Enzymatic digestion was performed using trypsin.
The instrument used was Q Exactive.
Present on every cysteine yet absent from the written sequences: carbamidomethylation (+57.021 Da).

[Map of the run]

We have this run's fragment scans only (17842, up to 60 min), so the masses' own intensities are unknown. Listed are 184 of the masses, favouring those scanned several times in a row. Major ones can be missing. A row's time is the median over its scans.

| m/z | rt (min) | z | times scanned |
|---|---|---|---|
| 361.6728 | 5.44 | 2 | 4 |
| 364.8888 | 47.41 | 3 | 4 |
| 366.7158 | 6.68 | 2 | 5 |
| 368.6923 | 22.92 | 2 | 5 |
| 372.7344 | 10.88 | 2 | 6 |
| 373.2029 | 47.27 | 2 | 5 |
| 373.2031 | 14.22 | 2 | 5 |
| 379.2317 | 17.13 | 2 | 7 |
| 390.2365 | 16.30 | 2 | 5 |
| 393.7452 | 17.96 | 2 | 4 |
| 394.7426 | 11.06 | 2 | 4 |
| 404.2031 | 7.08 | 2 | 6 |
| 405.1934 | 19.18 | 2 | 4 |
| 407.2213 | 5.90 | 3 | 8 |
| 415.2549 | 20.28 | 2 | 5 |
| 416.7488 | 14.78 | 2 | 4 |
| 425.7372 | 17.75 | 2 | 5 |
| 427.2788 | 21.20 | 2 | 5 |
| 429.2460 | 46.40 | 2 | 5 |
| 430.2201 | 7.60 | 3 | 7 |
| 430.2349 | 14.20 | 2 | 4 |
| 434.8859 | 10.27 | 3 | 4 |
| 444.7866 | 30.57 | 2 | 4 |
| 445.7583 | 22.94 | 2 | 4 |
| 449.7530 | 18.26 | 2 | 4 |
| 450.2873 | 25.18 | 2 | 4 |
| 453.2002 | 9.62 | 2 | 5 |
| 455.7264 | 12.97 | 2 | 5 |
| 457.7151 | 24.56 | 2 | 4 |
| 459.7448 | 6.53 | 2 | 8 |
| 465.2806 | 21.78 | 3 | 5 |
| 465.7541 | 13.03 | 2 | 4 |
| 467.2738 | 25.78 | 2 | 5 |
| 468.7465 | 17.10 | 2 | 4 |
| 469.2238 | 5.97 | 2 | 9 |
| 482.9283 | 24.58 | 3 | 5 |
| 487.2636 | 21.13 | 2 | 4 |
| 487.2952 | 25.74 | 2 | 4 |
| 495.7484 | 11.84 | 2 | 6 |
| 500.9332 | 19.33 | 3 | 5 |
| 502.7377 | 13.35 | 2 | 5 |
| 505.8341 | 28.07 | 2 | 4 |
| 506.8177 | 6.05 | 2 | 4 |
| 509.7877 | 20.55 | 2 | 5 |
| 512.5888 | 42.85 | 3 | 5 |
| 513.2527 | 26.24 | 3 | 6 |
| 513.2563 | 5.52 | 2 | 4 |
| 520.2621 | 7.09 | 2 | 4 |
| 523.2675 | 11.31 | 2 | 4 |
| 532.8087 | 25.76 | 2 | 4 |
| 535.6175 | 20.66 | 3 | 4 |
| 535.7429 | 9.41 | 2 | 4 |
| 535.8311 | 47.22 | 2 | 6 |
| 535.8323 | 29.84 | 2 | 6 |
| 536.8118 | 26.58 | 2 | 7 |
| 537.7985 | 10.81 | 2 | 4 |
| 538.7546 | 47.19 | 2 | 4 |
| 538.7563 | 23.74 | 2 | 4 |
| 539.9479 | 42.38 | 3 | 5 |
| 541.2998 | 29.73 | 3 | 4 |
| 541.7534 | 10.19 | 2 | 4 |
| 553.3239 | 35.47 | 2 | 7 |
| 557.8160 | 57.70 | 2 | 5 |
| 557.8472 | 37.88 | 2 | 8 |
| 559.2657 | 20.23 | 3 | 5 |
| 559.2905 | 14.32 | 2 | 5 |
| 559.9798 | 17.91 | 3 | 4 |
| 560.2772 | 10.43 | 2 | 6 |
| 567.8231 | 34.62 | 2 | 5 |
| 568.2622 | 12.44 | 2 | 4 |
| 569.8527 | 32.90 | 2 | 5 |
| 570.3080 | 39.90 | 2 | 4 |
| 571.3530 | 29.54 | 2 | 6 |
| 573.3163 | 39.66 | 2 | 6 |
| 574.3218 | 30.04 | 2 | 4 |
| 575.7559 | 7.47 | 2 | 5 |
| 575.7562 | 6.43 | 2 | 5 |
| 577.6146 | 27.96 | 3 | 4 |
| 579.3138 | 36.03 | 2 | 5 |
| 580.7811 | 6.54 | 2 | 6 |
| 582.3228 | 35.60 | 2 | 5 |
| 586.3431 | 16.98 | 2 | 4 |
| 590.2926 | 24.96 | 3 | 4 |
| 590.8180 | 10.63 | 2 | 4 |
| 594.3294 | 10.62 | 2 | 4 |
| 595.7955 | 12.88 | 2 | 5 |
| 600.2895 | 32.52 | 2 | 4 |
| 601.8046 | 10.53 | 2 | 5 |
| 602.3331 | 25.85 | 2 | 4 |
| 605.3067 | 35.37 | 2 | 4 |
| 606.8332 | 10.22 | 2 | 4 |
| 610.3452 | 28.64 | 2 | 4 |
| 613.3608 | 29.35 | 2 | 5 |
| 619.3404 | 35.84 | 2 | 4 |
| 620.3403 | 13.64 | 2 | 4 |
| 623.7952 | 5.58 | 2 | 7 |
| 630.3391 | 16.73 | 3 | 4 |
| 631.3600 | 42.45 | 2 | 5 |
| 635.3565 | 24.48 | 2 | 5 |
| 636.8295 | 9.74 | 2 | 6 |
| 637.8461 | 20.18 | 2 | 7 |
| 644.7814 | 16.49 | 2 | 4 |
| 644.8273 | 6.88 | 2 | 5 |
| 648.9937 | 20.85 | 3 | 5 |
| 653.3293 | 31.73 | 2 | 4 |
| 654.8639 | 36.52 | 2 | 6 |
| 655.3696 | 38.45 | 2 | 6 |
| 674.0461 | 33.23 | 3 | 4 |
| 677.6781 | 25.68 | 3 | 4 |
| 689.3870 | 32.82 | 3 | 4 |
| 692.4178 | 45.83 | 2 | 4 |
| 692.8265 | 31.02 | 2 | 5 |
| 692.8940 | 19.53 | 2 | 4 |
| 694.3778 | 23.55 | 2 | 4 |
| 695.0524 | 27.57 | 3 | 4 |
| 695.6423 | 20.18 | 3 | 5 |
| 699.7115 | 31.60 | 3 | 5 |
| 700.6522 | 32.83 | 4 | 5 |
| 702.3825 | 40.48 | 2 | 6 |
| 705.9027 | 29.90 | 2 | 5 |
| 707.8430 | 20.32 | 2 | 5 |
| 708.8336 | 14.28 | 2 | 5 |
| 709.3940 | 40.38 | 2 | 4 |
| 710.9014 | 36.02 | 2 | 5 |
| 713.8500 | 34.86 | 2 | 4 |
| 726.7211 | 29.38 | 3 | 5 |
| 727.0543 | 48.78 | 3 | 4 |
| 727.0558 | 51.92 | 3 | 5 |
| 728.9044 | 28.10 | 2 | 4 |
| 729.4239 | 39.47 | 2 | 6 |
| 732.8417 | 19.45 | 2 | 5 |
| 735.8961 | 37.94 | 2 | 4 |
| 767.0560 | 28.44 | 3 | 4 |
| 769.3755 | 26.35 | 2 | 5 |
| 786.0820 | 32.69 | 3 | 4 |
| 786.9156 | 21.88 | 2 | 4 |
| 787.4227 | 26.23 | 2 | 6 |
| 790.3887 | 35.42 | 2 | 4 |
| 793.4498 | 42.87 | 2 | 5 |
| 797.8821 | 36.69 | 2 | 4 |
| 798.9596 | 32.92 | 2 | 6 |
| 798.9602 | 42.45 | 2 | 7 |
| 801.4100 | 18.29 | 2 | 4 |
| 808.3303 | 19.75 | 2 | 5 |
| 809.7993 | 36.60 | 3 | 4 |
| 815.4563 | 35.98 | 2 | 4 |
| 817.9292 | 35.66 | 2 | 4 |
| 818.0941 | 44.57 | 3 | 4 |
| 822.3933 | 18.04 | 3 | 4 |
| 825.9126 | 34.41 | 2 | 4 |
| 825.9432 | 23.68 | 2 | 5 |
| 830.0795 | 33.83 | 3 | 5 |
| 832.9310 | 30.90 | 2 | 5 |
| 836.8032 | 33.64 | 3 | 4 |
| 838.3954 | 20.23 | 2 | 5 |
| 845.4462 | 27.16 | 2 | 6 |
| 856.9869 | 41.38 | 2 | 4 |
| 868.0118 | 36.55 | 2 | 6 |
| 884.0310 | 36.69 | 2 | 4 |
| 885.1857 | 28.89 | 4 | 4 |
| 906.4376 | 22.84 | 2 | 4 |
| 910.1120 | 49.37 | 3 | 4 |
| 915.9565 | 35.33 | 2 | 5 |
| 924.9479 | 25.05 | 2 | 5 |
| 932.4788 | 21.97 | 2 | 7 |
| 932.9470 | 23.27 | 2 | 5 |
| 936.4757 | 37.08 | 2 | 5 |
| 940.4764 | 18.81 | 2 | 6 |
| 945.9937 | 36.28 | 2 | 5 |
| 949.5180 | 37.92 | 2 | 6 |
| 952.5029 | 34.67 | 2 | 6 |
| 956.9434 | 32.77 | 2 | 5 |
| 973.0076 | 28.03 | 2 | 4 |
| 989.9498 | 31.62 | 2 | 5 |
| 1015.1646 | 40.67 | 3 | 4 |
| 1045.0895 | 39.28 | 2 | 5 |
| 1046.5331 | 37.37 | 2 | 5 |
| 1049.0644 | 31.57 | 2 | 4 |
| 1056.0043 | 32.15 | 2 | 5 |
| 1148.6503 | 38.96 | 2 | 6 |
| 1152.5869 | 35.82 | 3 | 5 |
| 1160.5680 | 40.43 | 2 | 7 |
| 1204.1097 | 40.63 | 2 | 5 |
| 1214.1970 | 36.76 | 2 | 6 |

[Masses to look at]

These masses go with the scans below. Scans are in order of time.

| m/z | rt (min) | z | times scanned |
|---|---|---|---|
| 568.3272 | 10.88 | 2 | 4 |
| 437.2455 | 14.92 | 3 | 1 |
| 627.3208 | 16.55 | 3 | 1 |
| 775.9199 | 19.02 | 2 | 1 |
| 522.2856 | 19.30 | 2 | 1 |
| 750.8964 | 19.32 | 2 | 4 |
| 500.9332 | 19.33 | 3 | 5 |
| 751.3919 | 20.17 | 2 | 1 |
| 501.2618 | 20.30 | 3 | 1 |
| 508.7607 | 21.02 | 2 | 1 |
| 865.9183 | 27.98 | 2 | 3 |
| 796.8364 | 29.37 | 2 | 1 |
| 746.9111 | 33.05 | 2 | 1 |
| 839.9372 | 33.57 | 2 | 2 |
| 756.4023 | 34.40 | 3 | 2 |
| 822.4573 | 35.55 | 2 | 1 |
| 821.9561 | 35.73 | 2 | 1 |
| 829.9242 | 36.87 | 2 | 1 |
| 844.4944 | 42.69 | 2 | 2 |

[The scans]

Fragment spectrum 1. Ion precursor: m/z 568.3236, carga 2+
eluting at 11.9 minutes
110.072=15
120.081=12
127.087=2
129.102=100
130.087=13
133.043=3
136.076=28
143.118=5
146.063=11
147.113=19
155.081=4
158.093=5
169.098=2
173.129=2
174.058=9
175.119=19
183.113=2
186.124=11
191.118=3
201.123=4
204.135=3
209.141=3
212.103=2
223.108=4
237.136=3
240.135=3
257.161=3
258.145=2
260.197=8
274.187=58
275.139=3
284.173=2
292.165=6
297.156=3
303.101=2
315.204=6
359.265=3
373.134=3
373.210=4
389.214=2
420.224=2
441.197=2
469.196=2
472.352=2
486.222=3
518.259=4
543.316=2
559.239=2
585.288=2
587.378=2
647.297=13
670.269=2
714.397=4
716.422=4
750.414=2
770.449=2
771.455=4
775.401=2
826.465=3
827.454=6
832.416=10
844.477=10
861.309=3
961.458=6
Ranked matches:
#1 YKQEDIVLK [high]
Assigned peaks:
y1-H2O 129.102
y1-NH3 130.087
imm(Y) 136.076
y1 147.113
y2 260.197
b4++ 275.139
b2 292.165
y3 359.265
int. QED 373.134
b3 420.224
y4 472.352
int. QEDI 486.222
y5 587.378
y6 716.422
y7-H2O 826.465
y7-NH3 827.454
y7 844.477

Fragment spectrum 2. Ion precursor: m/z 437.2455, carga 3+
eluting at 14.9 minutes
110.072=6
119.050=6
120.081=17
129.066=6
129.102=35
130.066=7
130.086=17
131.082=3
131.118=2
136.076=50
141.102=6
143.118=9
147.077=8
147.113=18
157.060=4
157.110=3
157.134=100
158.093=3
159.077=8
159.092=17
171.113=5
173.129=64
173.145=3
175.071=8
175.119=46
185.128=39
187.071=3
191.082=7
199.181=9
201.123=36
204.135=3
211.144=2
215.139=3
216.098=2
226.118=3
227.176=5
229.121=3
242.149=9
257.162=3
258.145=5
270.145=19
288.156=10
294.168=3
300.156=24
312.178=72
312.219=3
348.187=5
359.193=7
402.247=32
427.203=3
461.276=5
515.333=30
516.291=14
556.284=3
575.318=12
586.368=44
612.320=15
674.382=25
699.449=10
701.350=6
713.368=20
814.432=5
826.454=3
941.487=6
Ranked matches:
#1 ALLADLTGKDHR [high]
Assigned peaks:
imm(H) 110.072
y1-H2O 157.110
a2 157.134
y1-NH3 158.093
y1 175.119
b2 185.128
y2-H2O 294.168
int. LAD 300.156
y2 312.178
y6-H2O++ 348.187
y3 427.203
y5 612.320
y6 713.368
y7 826.454
y8 941.487

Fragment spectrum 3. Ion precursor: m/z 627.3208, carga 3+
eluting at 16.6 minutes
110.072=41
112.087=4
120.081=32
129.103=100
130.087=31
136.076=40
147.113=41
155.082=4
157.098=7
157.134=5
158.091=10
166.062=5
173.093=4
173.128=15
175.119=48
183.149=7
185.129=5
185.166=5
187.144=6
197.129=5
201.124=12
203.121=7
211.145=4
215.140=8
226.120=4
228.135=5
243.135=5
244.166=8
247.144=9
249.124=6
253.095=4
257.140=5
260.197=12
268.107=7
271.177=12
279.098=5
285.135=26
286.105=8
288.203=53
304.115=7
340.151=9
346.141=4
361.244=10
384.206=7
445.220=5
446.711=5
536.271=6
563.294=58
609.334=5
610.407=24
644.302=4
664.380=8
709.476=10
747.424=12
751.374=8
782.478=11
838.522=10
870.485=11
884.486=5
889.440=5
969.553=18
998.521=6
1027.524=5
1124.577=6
Ranked matches: unknown

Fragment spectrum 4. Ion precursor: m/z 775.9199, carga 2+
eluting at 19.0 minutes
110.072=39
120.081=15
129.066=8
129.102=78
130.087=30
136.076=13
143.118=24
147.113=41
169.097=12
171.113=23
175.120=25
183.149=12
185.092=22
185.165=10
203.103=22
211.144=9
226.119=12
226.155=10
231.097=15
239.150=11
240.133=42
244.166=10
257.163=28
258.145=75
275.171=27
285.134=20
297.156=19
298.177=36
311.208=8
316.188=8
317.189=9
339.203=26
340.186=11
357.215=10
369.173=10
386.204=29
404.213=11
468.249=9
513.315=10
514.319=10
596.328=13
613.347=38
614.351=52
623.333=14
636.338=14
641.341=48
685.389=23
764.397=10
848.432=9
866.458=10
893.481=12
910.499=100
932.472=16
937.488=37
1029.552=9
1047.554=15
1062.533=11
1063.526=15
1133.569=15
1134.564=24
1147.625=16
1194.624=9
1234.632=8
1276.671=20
Ranked matches:
#1 GLSVFHPQAPIEQK [high]
Assigned peaks:
imm(H) 110.072
imm(F) 120.081
y1-H2O 129.102
y1-NH3 130.087
a2 143.118
y1 147.113
int. AP 169.097
b2 171.113
int. PI-CO 183.149
int. PI 211.144
int. PQ 226.119
b3-H2O 240.133
y2-H2O 257.163
b3 258.145
y2 275.171
int. FH 285.134
int. PQA 297.156
b4-H2O 339.203
int. PIE 340.186
b4 357.215
y3-H2O 386.204
y3 404.213
int. PIEQ 468.249
a6 613.347
y5 614.351
b6-H2O 623.333
int. PQAPIE 636.338
b6 641.341
y6 685.389
b8 866.458
y8-NH3 893.481
y8 910.499
b9 937.488
y9-H2O 1029.552
y9 1047.554
b11 1147.625
y10 1194.624
b12 1276.671

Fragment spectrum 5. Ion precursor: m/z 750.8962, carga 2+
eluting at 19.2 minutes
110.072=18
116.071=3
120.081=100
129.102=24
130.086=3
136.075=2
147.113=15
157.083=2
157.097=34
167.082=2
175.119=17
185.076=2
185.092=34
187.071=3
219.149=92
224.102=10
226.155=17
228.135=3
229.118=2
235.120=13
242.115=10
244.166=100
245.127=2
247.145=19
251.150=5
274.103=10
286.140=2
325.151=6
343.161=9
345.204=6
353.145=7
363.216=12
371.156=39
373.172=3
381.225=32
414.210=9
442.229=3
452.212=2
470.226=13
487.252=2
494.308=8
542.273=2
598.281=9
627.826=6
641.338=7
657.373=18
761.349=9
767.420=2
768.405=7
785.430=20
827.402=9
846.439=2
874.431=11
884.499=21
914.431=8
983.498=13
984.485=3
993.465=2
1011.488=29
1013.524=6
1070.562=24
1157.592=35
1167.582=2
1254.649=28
Ranked matches:
#1 VFPSGEVQYLHPK [high]
Assigned peaks:
imm(H) 110.072
imm(F) 120.081
y1-H2O 129.102
y1-NH3 130.086
imm(Y) 136.075
y1 147.113
int. PS-CO 157.097
int. PS-H2O 167.082
int. PS 185.092
int. GE 187.071
a2 219.149
int. PSG-H2O 224.102
y2-H2O 226.155
int. VQ 228.135
int. EV 229.118
int. HP 235.120
int. PSG 242.115
y2 244.166
int. FP 245.127
b2 247.145
int. LH 251.150
int. SGE 274.103
int. GEV 286.140
y3-H2O 363.216
int. PSGE 371.156
int. SGEV 373.172
y3 381.225
int. PSGEV 470.226
y4 494.308
int. QYLH 542.273
int. PSGEVQ 598.281
y11++ 627.826
y5 657.373
y6-NH3 768.405
y6 785.430
b8-NH3 827.402
y7 884.499
y9 1070.562
y10 1157.592
y11 1254.649

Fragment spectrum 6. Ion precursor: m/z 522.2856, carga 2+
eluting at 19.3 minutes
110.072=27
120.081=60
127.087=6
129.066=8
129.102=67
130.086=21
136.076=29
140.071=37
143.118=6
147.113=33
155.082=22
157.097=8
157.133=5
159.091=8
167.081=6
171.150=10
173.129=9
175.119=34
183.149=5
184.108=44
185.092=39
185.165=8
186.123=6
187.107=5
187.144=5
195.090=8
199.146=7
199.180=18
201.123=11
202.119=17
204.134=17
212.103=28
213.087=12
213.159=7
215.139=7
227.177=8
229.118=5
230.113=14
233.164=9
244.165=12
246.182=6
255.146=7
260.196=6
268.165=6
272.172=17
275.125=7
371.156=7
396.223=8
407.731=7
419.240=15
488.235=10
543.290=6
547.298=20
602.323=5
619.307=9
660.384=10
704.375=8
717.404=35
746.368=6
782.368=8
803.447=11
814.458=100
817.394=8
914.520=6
Ranked matches:
#1 QTPGLQFPR [high]
Assigned peaks:
imm(F) 120.081
y1 175.119
a2 202.119
b2-H2O 212.103
b2-NH3 213.087
b2 230.113
y2-NH3 255.146
int. PGL 268.165
y2 272.172
int. PGLQ 396.223
y7++ 407.731
y3 419.240
int. PGLQF 543.290
y4 547.298
y5 660.384
y6 717.404
y7 814.458

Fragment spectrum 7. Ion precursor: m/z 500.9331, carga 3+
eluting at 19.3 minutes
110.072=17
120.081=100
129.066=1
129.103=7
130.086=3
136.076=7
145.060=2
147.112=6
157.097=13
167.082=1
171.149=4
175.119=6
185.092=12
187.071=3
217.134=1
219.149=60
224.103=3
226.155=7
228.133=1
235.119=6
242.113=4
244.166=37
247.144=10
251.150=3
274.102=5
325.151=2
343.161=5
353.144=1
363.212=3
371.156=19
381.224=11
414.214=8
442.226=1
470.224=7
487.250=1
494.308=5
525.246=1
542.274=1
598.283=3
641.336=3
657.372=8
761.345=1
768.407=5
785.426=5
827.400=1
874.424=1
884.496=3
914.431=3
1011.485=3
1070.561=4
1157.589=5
Same neutral mass as scan 5, at another charge and at about the same time. Recurring here: scan 5's y2, y3, y4, y5, y6, y7, y9 and y10.
Ranked matches:
#1 VFPSGEVQYLHPK [high]
Assigned peaks:
imm(H) 110.072
imm(F) 120.081
y1-H2O 129.103
y1-NH3 130.086
imm(Y) 136.076
int. SG 145.060
y1 147.112
int. PS-CO 157.097
int. PS-H2O 167.082
int. PS 185.092
int. GE 187.071
a2 219.149
int. PSG-H2O 224.103
y2-H2O 226.155
int. VQ 228.133
int. HP 235.119
int. PSG 242.113
y2 244.166
b2 247.144
int. LH 251.150
int. SGE 274.102
y3-H2O 363.212
int. PSGE 371.156
y3 381.224
int. YLH 414.214
int. PSGEV 470.224
y4 494.308
int. QYLH 542.274
int. PSGEVQ 598.283
y5 657.372
y6-NH3 768.407
y6 785.426
b8-NH3 827.400
y7 884.496
y9 1070.561
y10 1157.589

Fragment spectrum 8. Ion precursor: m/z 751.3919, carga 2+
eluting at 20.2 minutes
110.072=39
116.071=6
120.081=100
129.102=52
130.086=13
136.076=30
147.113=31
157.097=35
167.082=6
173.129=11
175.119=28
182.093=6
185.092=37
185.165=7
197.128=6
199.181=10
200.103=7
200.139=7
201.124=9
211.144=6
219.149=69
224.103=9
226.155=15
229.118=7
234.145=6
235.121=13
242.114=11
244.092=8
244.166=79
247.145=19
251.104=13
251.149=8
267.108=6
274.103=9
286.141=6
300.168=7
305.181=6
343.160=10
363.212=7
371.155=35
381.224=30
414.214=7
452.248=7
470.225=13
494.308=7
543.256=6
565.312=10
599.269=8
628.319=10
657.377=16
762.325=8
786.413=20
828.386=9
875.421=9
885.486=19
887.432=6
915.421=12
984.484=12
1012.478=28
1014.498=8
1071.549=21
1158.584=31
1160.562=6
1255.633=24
Compared with scan 5, the neutral mass is about 0.99 Da heavier. The peaks in common include scan 5's b2, y1, y2, y3, y4 and y5. Moved by the same mass: that scan's y6 to 786.413, y7 to 885.486, y9 to 1071.549, y10 to 1158.584, y11 to 1255.633.
Ranked matches:
#1 VFPSGEVQ(deam)YLHPK [high]
Assigned peaks:
imm(H) 110.072
imm(F) 120.081
y1-H2O 129.102
y1-NH3 130.086
imm(Y) 136.076
y1 147.113
int. PS-CO 157.097
int. PS-H2O 167.082
int. PS 185.092
int. EV-CO 201.124
a2 219.149
int. PSG-H2O 224.103
y2-H2O 226.155
int. EV 229.118
int. HP 235.121
int. PSG 242.114
y2 244.166
b2 247.145
int. LH 251.149
int. SGE 274.103
int. GEV 286.141
y3-H2O 363.212
int. PSGE 371.155
y3 381.224
int. YLH 414.214
int. PSGEV 470.225
y4 494.308
int. Q(deam)YLH 543.256
int. PSGEVQ(deam) 599.269
y11++ 628.319
y5 657.377
y6 786.413
b8-NH3 828.386
y7 885.486
y9 1071.549
y10 1158.584
y11 1255.633

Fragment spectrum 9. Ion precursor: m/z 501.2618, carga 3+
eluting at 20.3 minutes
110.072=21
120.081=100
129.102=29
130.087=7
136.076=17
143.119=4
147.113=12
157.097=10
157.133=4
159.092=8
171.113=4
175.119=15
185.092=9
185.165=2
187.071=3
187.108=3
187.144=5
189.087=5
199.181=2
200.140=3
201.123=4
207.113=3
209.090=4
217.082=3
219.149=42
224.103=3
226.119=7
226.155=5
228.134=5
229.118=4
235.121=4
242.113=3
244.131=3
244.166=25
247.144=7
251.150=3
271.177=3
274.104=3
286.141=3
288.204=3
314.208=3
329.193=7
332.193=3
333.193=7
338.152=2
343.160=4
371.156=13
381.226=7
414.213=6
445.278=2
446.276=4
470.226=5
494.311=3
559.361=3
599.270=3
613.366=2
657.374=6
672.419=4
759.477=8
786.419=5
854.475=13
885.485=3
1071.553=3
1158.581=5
Same neutral mass as scan 8, in a different charge state and at about the same time. Shared peaks include that scan's y2, y3, y4, y5, y6, y7, y9 and y10.
Ranked matches:
#1 VFPSGEVQ(deam)YLHPK [high]
Assigned peaks:
imm(H) 110.072
imm(F) 120.081
y1-H2O 129.102
y1-NH3 130.087
imm(Y) 136.076
y1 147.113
int. PS-CO 157.097
int. PS 185.092
int. GE 187.071
int. EV-CO 201.123
a2 219.149
int. PSG-H2O 224.103
y2-H2O 226.155
int. EV 229.118
int. HP 235.121
int. PSG 242.113
y2 244.166
b2 247.144
int. LH 251.150
int. SGE 274.104
int. GEV 286.141
y5++ 329.193
int. PSGE 371.156
y3 381.226
int. YLH 414.213
int. PSGEV 470.226
y4 494.311
int. PSGEVQ(deam) 599.270
y5 657.374
y6 786.419
y7 885.485
y9 1071.553
y10 1158.581

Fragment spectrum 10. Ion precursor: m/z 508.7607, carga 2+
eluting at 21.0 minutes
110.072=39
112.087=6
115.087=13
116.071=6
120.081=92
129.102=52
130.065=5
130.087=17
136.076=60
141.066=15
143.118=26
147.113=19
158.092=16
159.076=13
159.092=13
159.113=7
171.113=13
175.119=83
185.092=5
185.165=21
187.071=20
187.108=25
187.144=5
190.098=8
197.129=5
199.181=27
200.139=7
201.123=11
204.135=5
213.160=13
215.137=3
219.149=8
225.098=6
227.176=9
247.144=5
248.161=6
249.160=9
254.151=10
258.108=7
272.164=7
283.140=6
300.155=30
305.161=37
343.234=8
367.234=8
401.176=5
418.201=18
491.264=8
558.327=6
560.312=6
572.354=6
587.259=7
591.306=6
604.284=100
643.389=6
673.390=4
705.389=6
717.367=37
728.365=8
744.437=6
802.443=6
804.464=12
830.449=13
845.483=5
Ranked matches:
#1 ADLIWNER [high]
Assigned peaks:
imm(R-NH3) 112.087
y1-NH3 158.092
a2 159.076
imm(W) 159.092
y1 175.119
b2 187.071
a3 272.164
b3 300.155
y3-NH3 401.176
y3 418.201
y4-NH3 587.259
y4 604.284
y5 717.367
y6 830.449

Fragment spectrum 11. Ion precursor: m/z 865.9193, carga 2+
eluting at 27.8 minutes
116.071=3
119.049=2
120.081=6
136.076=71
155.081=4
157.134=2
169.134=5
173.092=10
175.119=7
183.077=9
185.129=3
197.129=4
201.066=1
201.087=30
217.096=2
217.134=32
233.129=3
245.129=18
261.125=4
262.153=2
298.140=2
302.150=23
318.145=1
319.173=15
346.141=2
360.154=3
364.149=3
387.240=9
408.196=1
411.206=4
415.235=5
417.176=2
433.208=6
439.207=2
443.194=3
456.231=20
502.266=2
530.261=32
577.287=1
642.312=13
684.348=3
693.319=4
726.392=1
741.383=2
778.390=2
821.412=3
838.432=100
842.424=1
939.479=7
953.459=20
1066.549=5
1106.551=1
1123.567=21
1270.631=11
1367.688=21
Ranked matches: unidentified

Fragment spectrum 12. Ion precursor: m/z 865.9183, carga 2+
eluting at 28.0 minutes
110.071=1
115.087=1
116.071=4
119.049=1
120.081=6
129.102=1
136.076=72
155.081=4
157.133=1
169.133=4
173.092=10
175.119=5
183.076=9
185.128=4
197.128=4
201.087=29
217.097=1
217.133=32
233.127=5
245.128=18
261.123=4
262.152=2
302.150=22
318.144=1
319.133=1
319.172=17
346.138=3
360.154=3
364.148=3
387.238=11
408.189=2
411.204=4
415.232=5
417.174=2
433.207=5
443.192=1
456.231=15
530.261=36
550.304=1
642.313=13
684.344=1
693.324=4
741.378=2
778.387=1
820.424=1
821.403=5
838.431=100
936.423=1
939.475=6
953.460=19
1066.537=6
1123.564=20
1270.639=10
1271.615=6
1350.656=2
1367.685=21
Ranked matches: no reliable match

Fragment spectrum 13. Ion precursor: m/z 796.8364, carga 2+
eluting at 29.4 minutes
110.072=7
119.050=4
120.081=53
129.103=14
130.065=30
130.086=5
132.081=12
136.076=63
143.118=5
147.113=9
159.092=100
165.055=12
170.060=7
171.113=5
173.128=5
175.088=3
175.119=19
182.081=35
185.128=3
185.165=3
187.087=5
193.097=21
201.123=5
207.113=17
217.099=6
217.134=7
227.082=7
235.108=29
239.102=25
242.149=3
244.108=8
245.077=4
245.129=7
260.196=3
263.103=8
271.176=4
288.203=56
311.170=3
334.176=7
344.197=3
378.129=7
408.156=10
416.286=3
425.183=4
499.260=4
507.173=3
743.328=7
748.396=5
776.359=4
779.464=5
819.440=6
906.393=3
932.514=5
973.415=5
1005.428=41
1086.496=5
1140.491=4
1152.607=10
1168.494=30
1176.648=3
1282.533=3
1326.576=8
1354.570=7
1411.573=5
Ranked matches:
#1 FDDEIRNDYWGY [high]
Assigned peaks:
imm(F) 120.081
imm(Y) 136.076
imm(W) 159.092
y1 182.081
a2 235.108
y2 239.102
int. WG 244.108
int. DE 245.077
b2 263.103
b3 378.129
y3 425.183
int. IRND 499.260
b4 507.173
b6 776.359
y7 973.415
b8 1005.428
y8 1086.496
a9 1140.491
b9 1168.494
a10 1326.576
b10 1354.570

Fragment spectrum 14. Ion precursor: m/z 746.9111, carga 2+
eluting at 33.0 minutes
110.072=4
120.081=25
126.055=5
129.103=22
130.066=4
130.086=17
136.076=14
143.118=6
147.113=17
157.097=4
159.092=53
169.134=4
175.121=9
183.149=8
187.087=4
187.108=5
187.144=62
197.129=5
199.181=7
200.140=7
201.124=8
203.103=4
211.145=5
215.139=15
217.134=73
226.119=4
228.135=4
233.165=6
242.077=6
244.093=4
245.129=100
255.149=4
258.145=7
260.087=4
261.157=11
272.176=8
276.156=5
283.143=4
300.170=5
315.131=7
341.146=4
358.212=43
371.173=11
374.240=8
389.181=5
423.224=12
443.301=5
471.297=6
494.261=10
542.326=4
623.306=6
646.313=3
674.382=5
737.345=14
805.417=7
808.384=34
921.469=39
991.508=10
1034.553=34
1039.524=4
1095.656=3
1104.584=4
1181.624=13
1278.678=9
Ranked matches:
#1 TLPFIIANEAFEK [fairly high]
Assigned peaks:
imm(F) 120.081
y1-H2O 129.103
y1-NH3 130.086
y1 147.113
a2 187.144
b2-H2O 197.129
b2 215.139
y2-H2O 258.145
y2 276.156
int. ANE 315.131
int. LPF 358.212
y3 423.224
int. LPFI 471.297
y4 494.261
y5 623.306
y6 737.345
y7 808.384
y8 921.469
y9 1034.553
y10 1181.624
y11 1278.678

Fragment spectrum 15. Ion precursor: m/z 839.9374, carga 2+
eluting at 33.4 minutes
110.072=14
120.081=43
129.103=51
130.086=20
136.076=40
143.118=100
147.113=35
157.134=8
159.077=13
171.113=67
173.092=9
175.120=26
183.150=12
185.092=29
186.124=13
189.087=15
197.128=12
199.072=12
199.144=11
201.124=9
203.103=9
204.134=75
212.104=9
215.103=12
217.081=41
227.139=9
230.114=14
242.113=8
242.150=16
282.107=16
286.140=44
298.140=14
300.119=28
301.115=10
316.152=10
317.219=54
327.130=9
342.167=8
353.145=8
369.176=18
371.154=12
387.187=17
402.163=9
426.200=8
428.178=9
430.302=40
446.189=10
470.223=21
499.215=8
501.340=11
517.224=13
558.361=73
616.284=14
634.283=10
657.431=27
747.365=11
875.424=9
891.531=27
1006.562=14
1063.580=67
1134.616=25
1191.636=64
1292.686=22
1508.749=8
Ranked matches:
#1 AVDTTGAGDSFVGALLGK [high]
Assigned peaks:
imm(F) 120.081
y1-H2O 129.103
y1-NH3 130.086
a2 143.118
y1 147.113
int. TG 159.077
b2 171.113
int. TT-H2O 185.092
y2-H2O 186.124
int. DT-CO 189.087
int. DT-H2O 199.072
int. TT 203.103
y2 204.134
int. TGA-H2O 212.104
int. VD 215.103
int. DT 217.081
int. TGA 230.114
int. GAL 242.150
b3 286.140
int. VDT-H2O 298.140
int. GAGD 301.115
int. VDT 316.152
y3 317.219
b4-H2O 369.176
b4 387.187
y4 430.302
b5-H2O 470.223
y5 501.340
y6 558.361
y7 657.431
y9 891.531
y10 1006.562
y11 1063.580
y12 1134.616
y13 1191.636
y14 1292.686
y16 1508.749

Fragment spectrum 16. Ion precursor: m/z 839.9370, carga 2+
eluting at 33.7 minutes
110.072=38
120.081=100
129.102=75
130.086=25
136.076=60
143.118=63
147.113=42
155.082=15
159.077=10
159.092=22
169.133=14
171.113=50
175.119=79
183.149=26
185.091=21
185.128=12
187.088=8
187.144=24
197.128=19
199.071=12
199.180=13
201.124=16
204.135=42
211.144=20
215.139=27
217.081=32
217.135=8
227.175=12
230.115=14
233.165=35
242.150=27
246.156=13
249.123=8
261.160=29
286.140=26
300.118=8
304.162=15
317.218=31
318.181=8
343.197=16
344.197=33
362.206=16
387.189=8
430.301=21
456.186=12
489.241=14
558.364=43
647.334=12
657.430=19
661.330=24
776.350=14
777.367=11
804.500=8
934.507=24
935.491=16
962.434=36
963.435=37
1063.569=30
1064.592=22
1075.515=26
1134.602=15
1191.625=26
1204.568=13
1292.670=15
The same precursor as scan 15 and at about the same time. The peaks in common include that scan's y3, y4, y6, y7, y11, y12, y13 and y14.
Ranked matches:
#1 AVDTTGAGDSFVGALLGK [high]
Assigned peaks:
imm(F) 120.081
y1-H2O 129.102
y1-NH3 130.086
a2 143.118
y1 147.113
b2 171.113
y2 204.135
int. TGA 230.115
int. GAL 242.150
b3 286.140
y3 317.218
b4 387.189
y4 430.301
y6 558.364
y7 657.430
y8 804.500
y11 1063.569
y12 1134.602
y13 1191.625
y14 1292.670
Further peaks fit a co-eluting peptide: IFTLQIWDTAGQER, charge 2, m/z 839.43; its peaks: y1 175.119, b2 261.160, y2 304.162, b3 362.206, y4 489.241, y6 661.330, y7 776.350, y8 962.434, y9 1075.515

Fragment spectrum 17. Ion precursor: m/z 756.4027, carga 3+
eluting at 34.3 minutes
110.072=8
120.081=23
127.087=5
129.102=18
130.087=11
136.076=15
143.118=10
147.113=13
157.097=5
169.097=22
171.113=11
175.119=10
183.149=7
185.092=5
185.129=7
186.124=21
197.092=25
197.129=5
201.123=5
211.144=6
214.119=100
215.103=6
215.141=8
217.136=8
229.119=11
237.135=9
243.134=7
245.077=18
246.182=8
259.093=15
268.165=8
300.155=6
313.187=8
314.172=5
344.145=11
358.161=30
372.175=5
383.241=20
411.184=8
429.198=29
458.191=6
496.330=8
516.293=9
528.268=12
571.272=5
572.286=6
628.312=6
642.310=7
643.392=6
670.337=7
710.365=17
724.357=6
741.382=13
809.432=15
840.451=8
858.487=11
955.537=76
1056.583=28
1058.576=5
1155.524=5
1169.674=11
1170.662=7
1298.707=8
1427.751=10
Ranked matches:
#1 VNVDELAVEELTPSQFLHVK [high]
Assigned peaks:
imm(H) 110.072
imm(F) 120.081
y1-H2O 129.102
y1-NH3 130.087
int. AV-CO 143.118
y1 147.113
int. PS-CO 157.097
int. AV 171.113
int. PS 185.092
int. LA 185.129
a2 186.124
b2-NH3 197.092
int. LT-H2O 197.129
int. VE-CO 201.123
b2 214.119
int. VD 215.103
int. LT 215.141
int. VE 229.119
int. HV 237.135
int. EL 243.134
int. DE 245.077
y2 246.182
int. EE 259.093
int. AVE 300.155
b3 313.187
int. ELA 314.172
int. VDE 344.145
int. DEL 358.161
int. EEL 372.175
y3 383.241
b4-NH3 411.184
int. DELA 429.198
int. NVDE 458.191
y4 496.330
y5 643.392
b6 670.337
int. PSQFLH 710.365
b7-NH3 724.357
b7 741.382
b8 840.451
y7 858.487
y8 955.537
y9 1056.583
y10 1169.674
y11 1298.707
y12 1427.751

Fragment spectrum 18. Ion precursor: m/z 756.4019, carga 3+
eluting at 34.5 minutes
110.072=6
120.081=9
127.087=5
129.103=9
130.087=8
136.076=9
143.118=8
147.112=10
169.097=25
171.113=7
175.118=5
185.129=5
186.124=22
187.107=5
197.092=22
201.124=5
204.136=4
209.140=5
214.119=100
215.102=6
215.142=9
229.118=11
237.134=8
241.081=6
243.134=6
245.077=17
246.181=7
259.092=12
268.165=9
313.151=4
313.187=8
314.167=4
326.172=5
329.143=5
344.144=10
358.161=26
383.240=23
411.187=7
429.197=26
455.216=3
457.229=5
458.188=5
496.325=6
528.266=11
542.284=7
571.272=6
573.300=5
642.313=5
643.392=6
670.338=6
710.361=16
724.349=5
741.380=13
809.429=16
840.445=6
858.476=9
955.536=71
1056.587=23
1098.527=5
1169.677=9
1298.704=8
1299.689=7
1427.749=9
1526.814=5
The same precursor as scan 17 and at about the same time. Shared peaks include scan 17's y4, y5, y7, y8, y9, y10, y11 and y12.
Ranked matches:
#1 VNVDELAVEELTPSQFLHVK [high]
Assigned peaks:
imm(H) 110.072
imm(F) 120.081
y1-H2O 129.103
y1-NH3 130.087
int. AV-CO 143.118
y1 147.112
int. AV 171.113
int. LA 185.129
a2 186.124
int. VD-CO 187.107
b2-NH3 197.092
int. VE-CO 201.124
int. HV-CO 209.140
b2 214.119
int. VD 215.102
int. VE 229.118
int. HV 237.134
int. EE-H2O 241.081
int. EL 243.134
int. DE 245.077
y2 246.181
int. EE 259.092
int. PSQ 313.151
b3 313.187
int. NVD 329.143
int. VDE 344.144
int. DEL 358.161
y3 383.240
b4-NH3 411.187
int. DELA 429.197
int. VDEL 457.229
int. NVDE 458.188
y4 496.325
int. PSQFL 573.300
y5 643.392
b6 670.338
int. PSQFLH 710.361
b7-NH3 724.349
b7 741.380
b8 840.445
y7 858.476
y8 955.536
y9 1056.587
b10 1098.527
y10 1169.677
y11 1298.704
y12 1427.749
y13 1526.814

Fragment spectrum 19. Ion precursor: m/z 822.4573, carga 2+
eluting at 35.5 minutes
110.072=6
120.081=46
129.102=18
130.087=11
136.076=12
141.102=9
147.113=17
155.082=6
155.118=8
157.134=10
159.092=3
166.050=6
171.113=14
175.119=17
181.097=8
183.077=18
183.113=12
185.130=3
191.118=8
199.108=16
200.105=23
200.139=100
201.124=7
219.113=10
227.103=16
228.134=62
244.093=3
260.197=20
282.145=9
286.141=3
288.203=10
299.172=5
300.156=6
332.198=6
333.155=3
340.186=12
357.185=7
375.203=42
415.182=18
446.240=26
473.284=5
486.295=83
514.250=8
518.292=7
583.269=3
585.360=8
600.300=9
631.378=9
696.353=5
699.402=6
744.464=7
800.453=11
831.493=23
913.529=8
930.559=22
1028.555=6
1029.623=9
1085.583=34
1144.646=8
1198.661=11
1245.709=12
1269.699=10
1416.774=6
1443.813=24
Ranked matches:
#1 AQPTTDVVSLLTEIR at M+1 [high]
Assigned peaks:
y1 175.119
b2-NH3 183.077
b2 200.105
int. PTT-H2O 282.145
y2 288.203
int. PTT 300.156
int. PTTD 415.182
int. PTTDV 514.250
y4 518.292
y5 631.378
y6 744.464
y7 831.493
y8-NH3 913.529
y8 930.559
y9 1029.623
y10 1144.646
y11 1245.709
y13 1443.813

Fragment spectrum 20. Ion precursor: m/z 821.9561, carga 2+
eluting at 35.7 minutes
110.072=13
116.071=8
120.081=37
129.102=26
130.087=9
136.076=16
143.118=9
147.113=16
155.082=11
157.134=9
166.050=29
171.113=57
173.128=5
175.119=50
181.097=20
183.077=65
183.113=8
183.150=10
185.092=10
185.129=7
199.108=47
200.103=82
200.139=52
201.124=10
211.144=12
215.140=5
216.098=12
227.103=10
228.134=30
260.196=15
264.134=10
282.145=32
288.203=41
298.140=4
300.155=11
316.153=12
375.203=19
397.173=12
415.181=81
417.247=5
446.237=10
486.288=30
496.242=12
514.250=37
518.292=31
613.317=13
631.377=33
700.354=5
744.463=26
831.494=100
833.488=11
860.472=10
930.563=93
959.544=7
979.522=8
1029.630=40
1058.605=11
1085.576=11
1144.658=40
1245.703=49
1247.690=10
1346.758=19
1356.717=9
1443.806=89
Ranked matches:
#1 AQPTTDVVSLLTEIR [high]
Assigned peaks:
int. PT-CO 171.113
int. SL-CO 173.128
y1 175.119
int. PT-H2O 181.097
b2-NH3 183.077
int. SL-H2O 183.113
int. PT 199.108
b2 200.103
int. SL 201.124
int. LT 215.140
int. PTT-H2O 282.145
y2 288.203
int. TDV-H2O 298.140
int. PTT 300.155
int. TDV 316.153
int. PTTD 415.181
y3 417.247
int. PTTDV 514.250
y4 518.292
int. PTTDVV 613.317
y5 631.377
y6 744.463
y7 831.494
y8 930.563
y9 1029.630
y10 1144.658
y11 1245.703
y12 1346.758
y13 1443.806

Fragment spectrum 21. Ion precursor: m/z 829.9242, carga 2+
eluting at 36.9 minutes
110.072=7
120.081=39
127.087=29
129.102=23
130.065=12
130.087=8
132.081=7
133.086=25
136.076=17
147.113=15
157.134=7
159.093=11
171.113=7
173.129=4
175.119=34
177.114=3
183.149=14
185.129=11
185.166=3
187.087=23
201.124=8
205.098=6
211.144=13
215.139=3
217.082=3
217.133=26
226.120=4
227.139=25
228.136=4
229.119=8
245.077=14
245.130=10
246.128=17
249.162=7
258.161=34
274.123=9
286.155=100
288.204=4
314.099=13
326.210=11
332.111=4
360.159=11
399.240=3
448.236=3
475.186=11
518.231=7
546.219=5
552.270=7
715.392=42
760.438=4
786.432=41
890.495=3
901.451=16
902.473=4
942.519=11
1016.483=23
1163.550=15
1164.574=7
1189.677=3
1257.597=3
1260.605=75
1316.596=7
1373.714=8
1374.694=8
Ranked matches:
#1 VWLPFDDAPGLAMAR [high]
Assigned peaks:
imm(F) 120.081
int. LA-CO 157.134
imm(W) 159.093
int. GL 171.113
y1 175.119
int. LP-CO 183.149
int. LA 185.129
int. LP 211.144
int. PF-CO 217.133
int. APG 226.120
int. PF 245.130
a2 258.161
int. AMA 274.123
b2 286.155
int. PFD 360.159
b3 399.240
y4 448.236
int. PFDD 475.186
int. PFDDA 546.219
y7 715.392
y8 786.432
y9 901.451
y10 1016.483
y11 1163.550
y12 1260.605

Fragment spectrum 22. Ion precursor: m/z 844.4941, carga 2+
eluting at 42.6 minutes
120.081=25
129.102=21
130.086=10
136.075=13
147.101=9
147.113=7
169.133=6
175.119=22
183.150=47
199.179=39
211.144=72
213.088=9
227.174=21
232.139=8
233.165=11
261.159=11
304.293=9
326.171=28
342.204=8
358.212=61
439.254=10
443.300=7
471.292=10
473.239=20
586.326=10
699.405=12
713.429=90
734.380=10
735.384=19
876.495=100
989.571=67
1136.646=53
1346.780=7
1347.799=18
Ranked matches:
#1 LLDPLFIYPSAILGR [high]
Assigned peaks:
imm(F) 120.081
imm(Y) 136.075
y1 175.119
int. PL-CO 183.150
a2 199.179
int. PL 211.144
int. DP 213.088
b2 227.174
y2 232.139
int. LF-CO 233.165
int. LF 261.159
int. LDP 326.171
b3 342.204
int. PLF 358.212
b4 439.254
int. PLFI 471.292
int. DPLF 473.239
b6 699.405
y7 713.429
y8 876.495
y9 989.571
y10 1136.646
y12 1346.780

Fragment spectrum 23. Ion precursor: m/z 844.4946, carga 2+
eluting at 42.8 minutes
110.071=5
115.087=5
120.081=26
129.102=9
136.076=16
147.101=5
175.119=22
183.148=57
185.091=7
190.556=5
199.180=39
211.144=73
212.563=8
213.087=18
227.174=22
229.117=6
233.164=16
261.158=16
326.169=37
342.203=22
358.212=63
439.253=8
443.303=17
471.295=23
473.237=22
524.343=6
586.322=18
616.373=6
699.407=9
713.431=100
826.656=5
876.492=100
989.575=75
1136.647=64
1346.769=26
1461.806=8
The same precursor as scan 22 and at about the same time. The peaks in common include that scan's b4, b6, y1, y7, y8, y9, y10 and y12.
Ranked matches:
#1 LLDPLFIYPSAILGR [high]
Assigned peaks:
imm(F) 120.081
imm(Y) 136.076
y1 175.119
int. PL-CO 183.148
int. PS 185.091
a2 199.180
int. PL 211.144
int. DP 213.087
b2 227.174
int. LD 229.117
int. LF-CO 233.164
int. LF 261.158
int. LDP 326.169
b3 342.203
int. PLF 358.212
b4 439.253
int. PLFI 471.295
int. DPLF 473.237
y6 616.373
b6 699.407
y7 713.431
y8 876.492
y9 989.575
y10 1136.647
y12 1346.769
y13 1461.806

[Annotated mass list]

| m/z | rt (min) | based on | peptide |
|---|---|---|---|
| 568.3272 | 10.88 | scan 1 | YKQEDIVLK |
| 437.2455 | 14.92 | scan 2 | ALLADLTGKDHR |
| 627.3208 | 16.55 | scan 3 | unknown |
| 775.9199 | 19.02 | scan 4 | GLSVFHPQAPIEQK |
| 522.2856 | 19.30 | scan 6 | QTPGLQFPR |
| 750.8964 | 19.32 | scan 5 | VFPSGEVQYLHPK |
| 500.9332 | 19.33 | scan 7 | VFPSGEVQYLHPK |
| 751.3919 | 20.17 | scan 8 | VFPSGEVQ(deam)YLHPK |
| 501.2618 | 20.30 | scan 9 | VFPSGEVQ(deam)YLHPK |
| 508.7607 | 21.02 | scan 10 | ADLIWNER |
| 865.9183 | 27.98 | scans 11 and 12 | unknown |
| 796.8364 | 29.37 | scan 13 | FDDEIRNDYWGY |
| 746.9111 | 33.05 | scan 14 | TLPFIIANEAFEK |
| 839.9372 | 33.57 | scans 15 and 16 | AVDTTGAGDSFVGALLGK |
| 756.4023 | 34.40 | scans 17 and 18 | VNVDELAVEELTPSQFLHVK |
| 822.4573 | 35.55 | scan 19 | AQPTTDVVSLLTEIR at M+1 |
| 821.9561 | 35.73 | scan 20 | AQPTTDVVSLLTEIR |
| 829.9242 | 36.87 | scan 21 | VWLPFDDAPGLAMAR |
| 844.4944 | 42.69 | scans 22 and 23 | LLDPLFIYPSAILGR |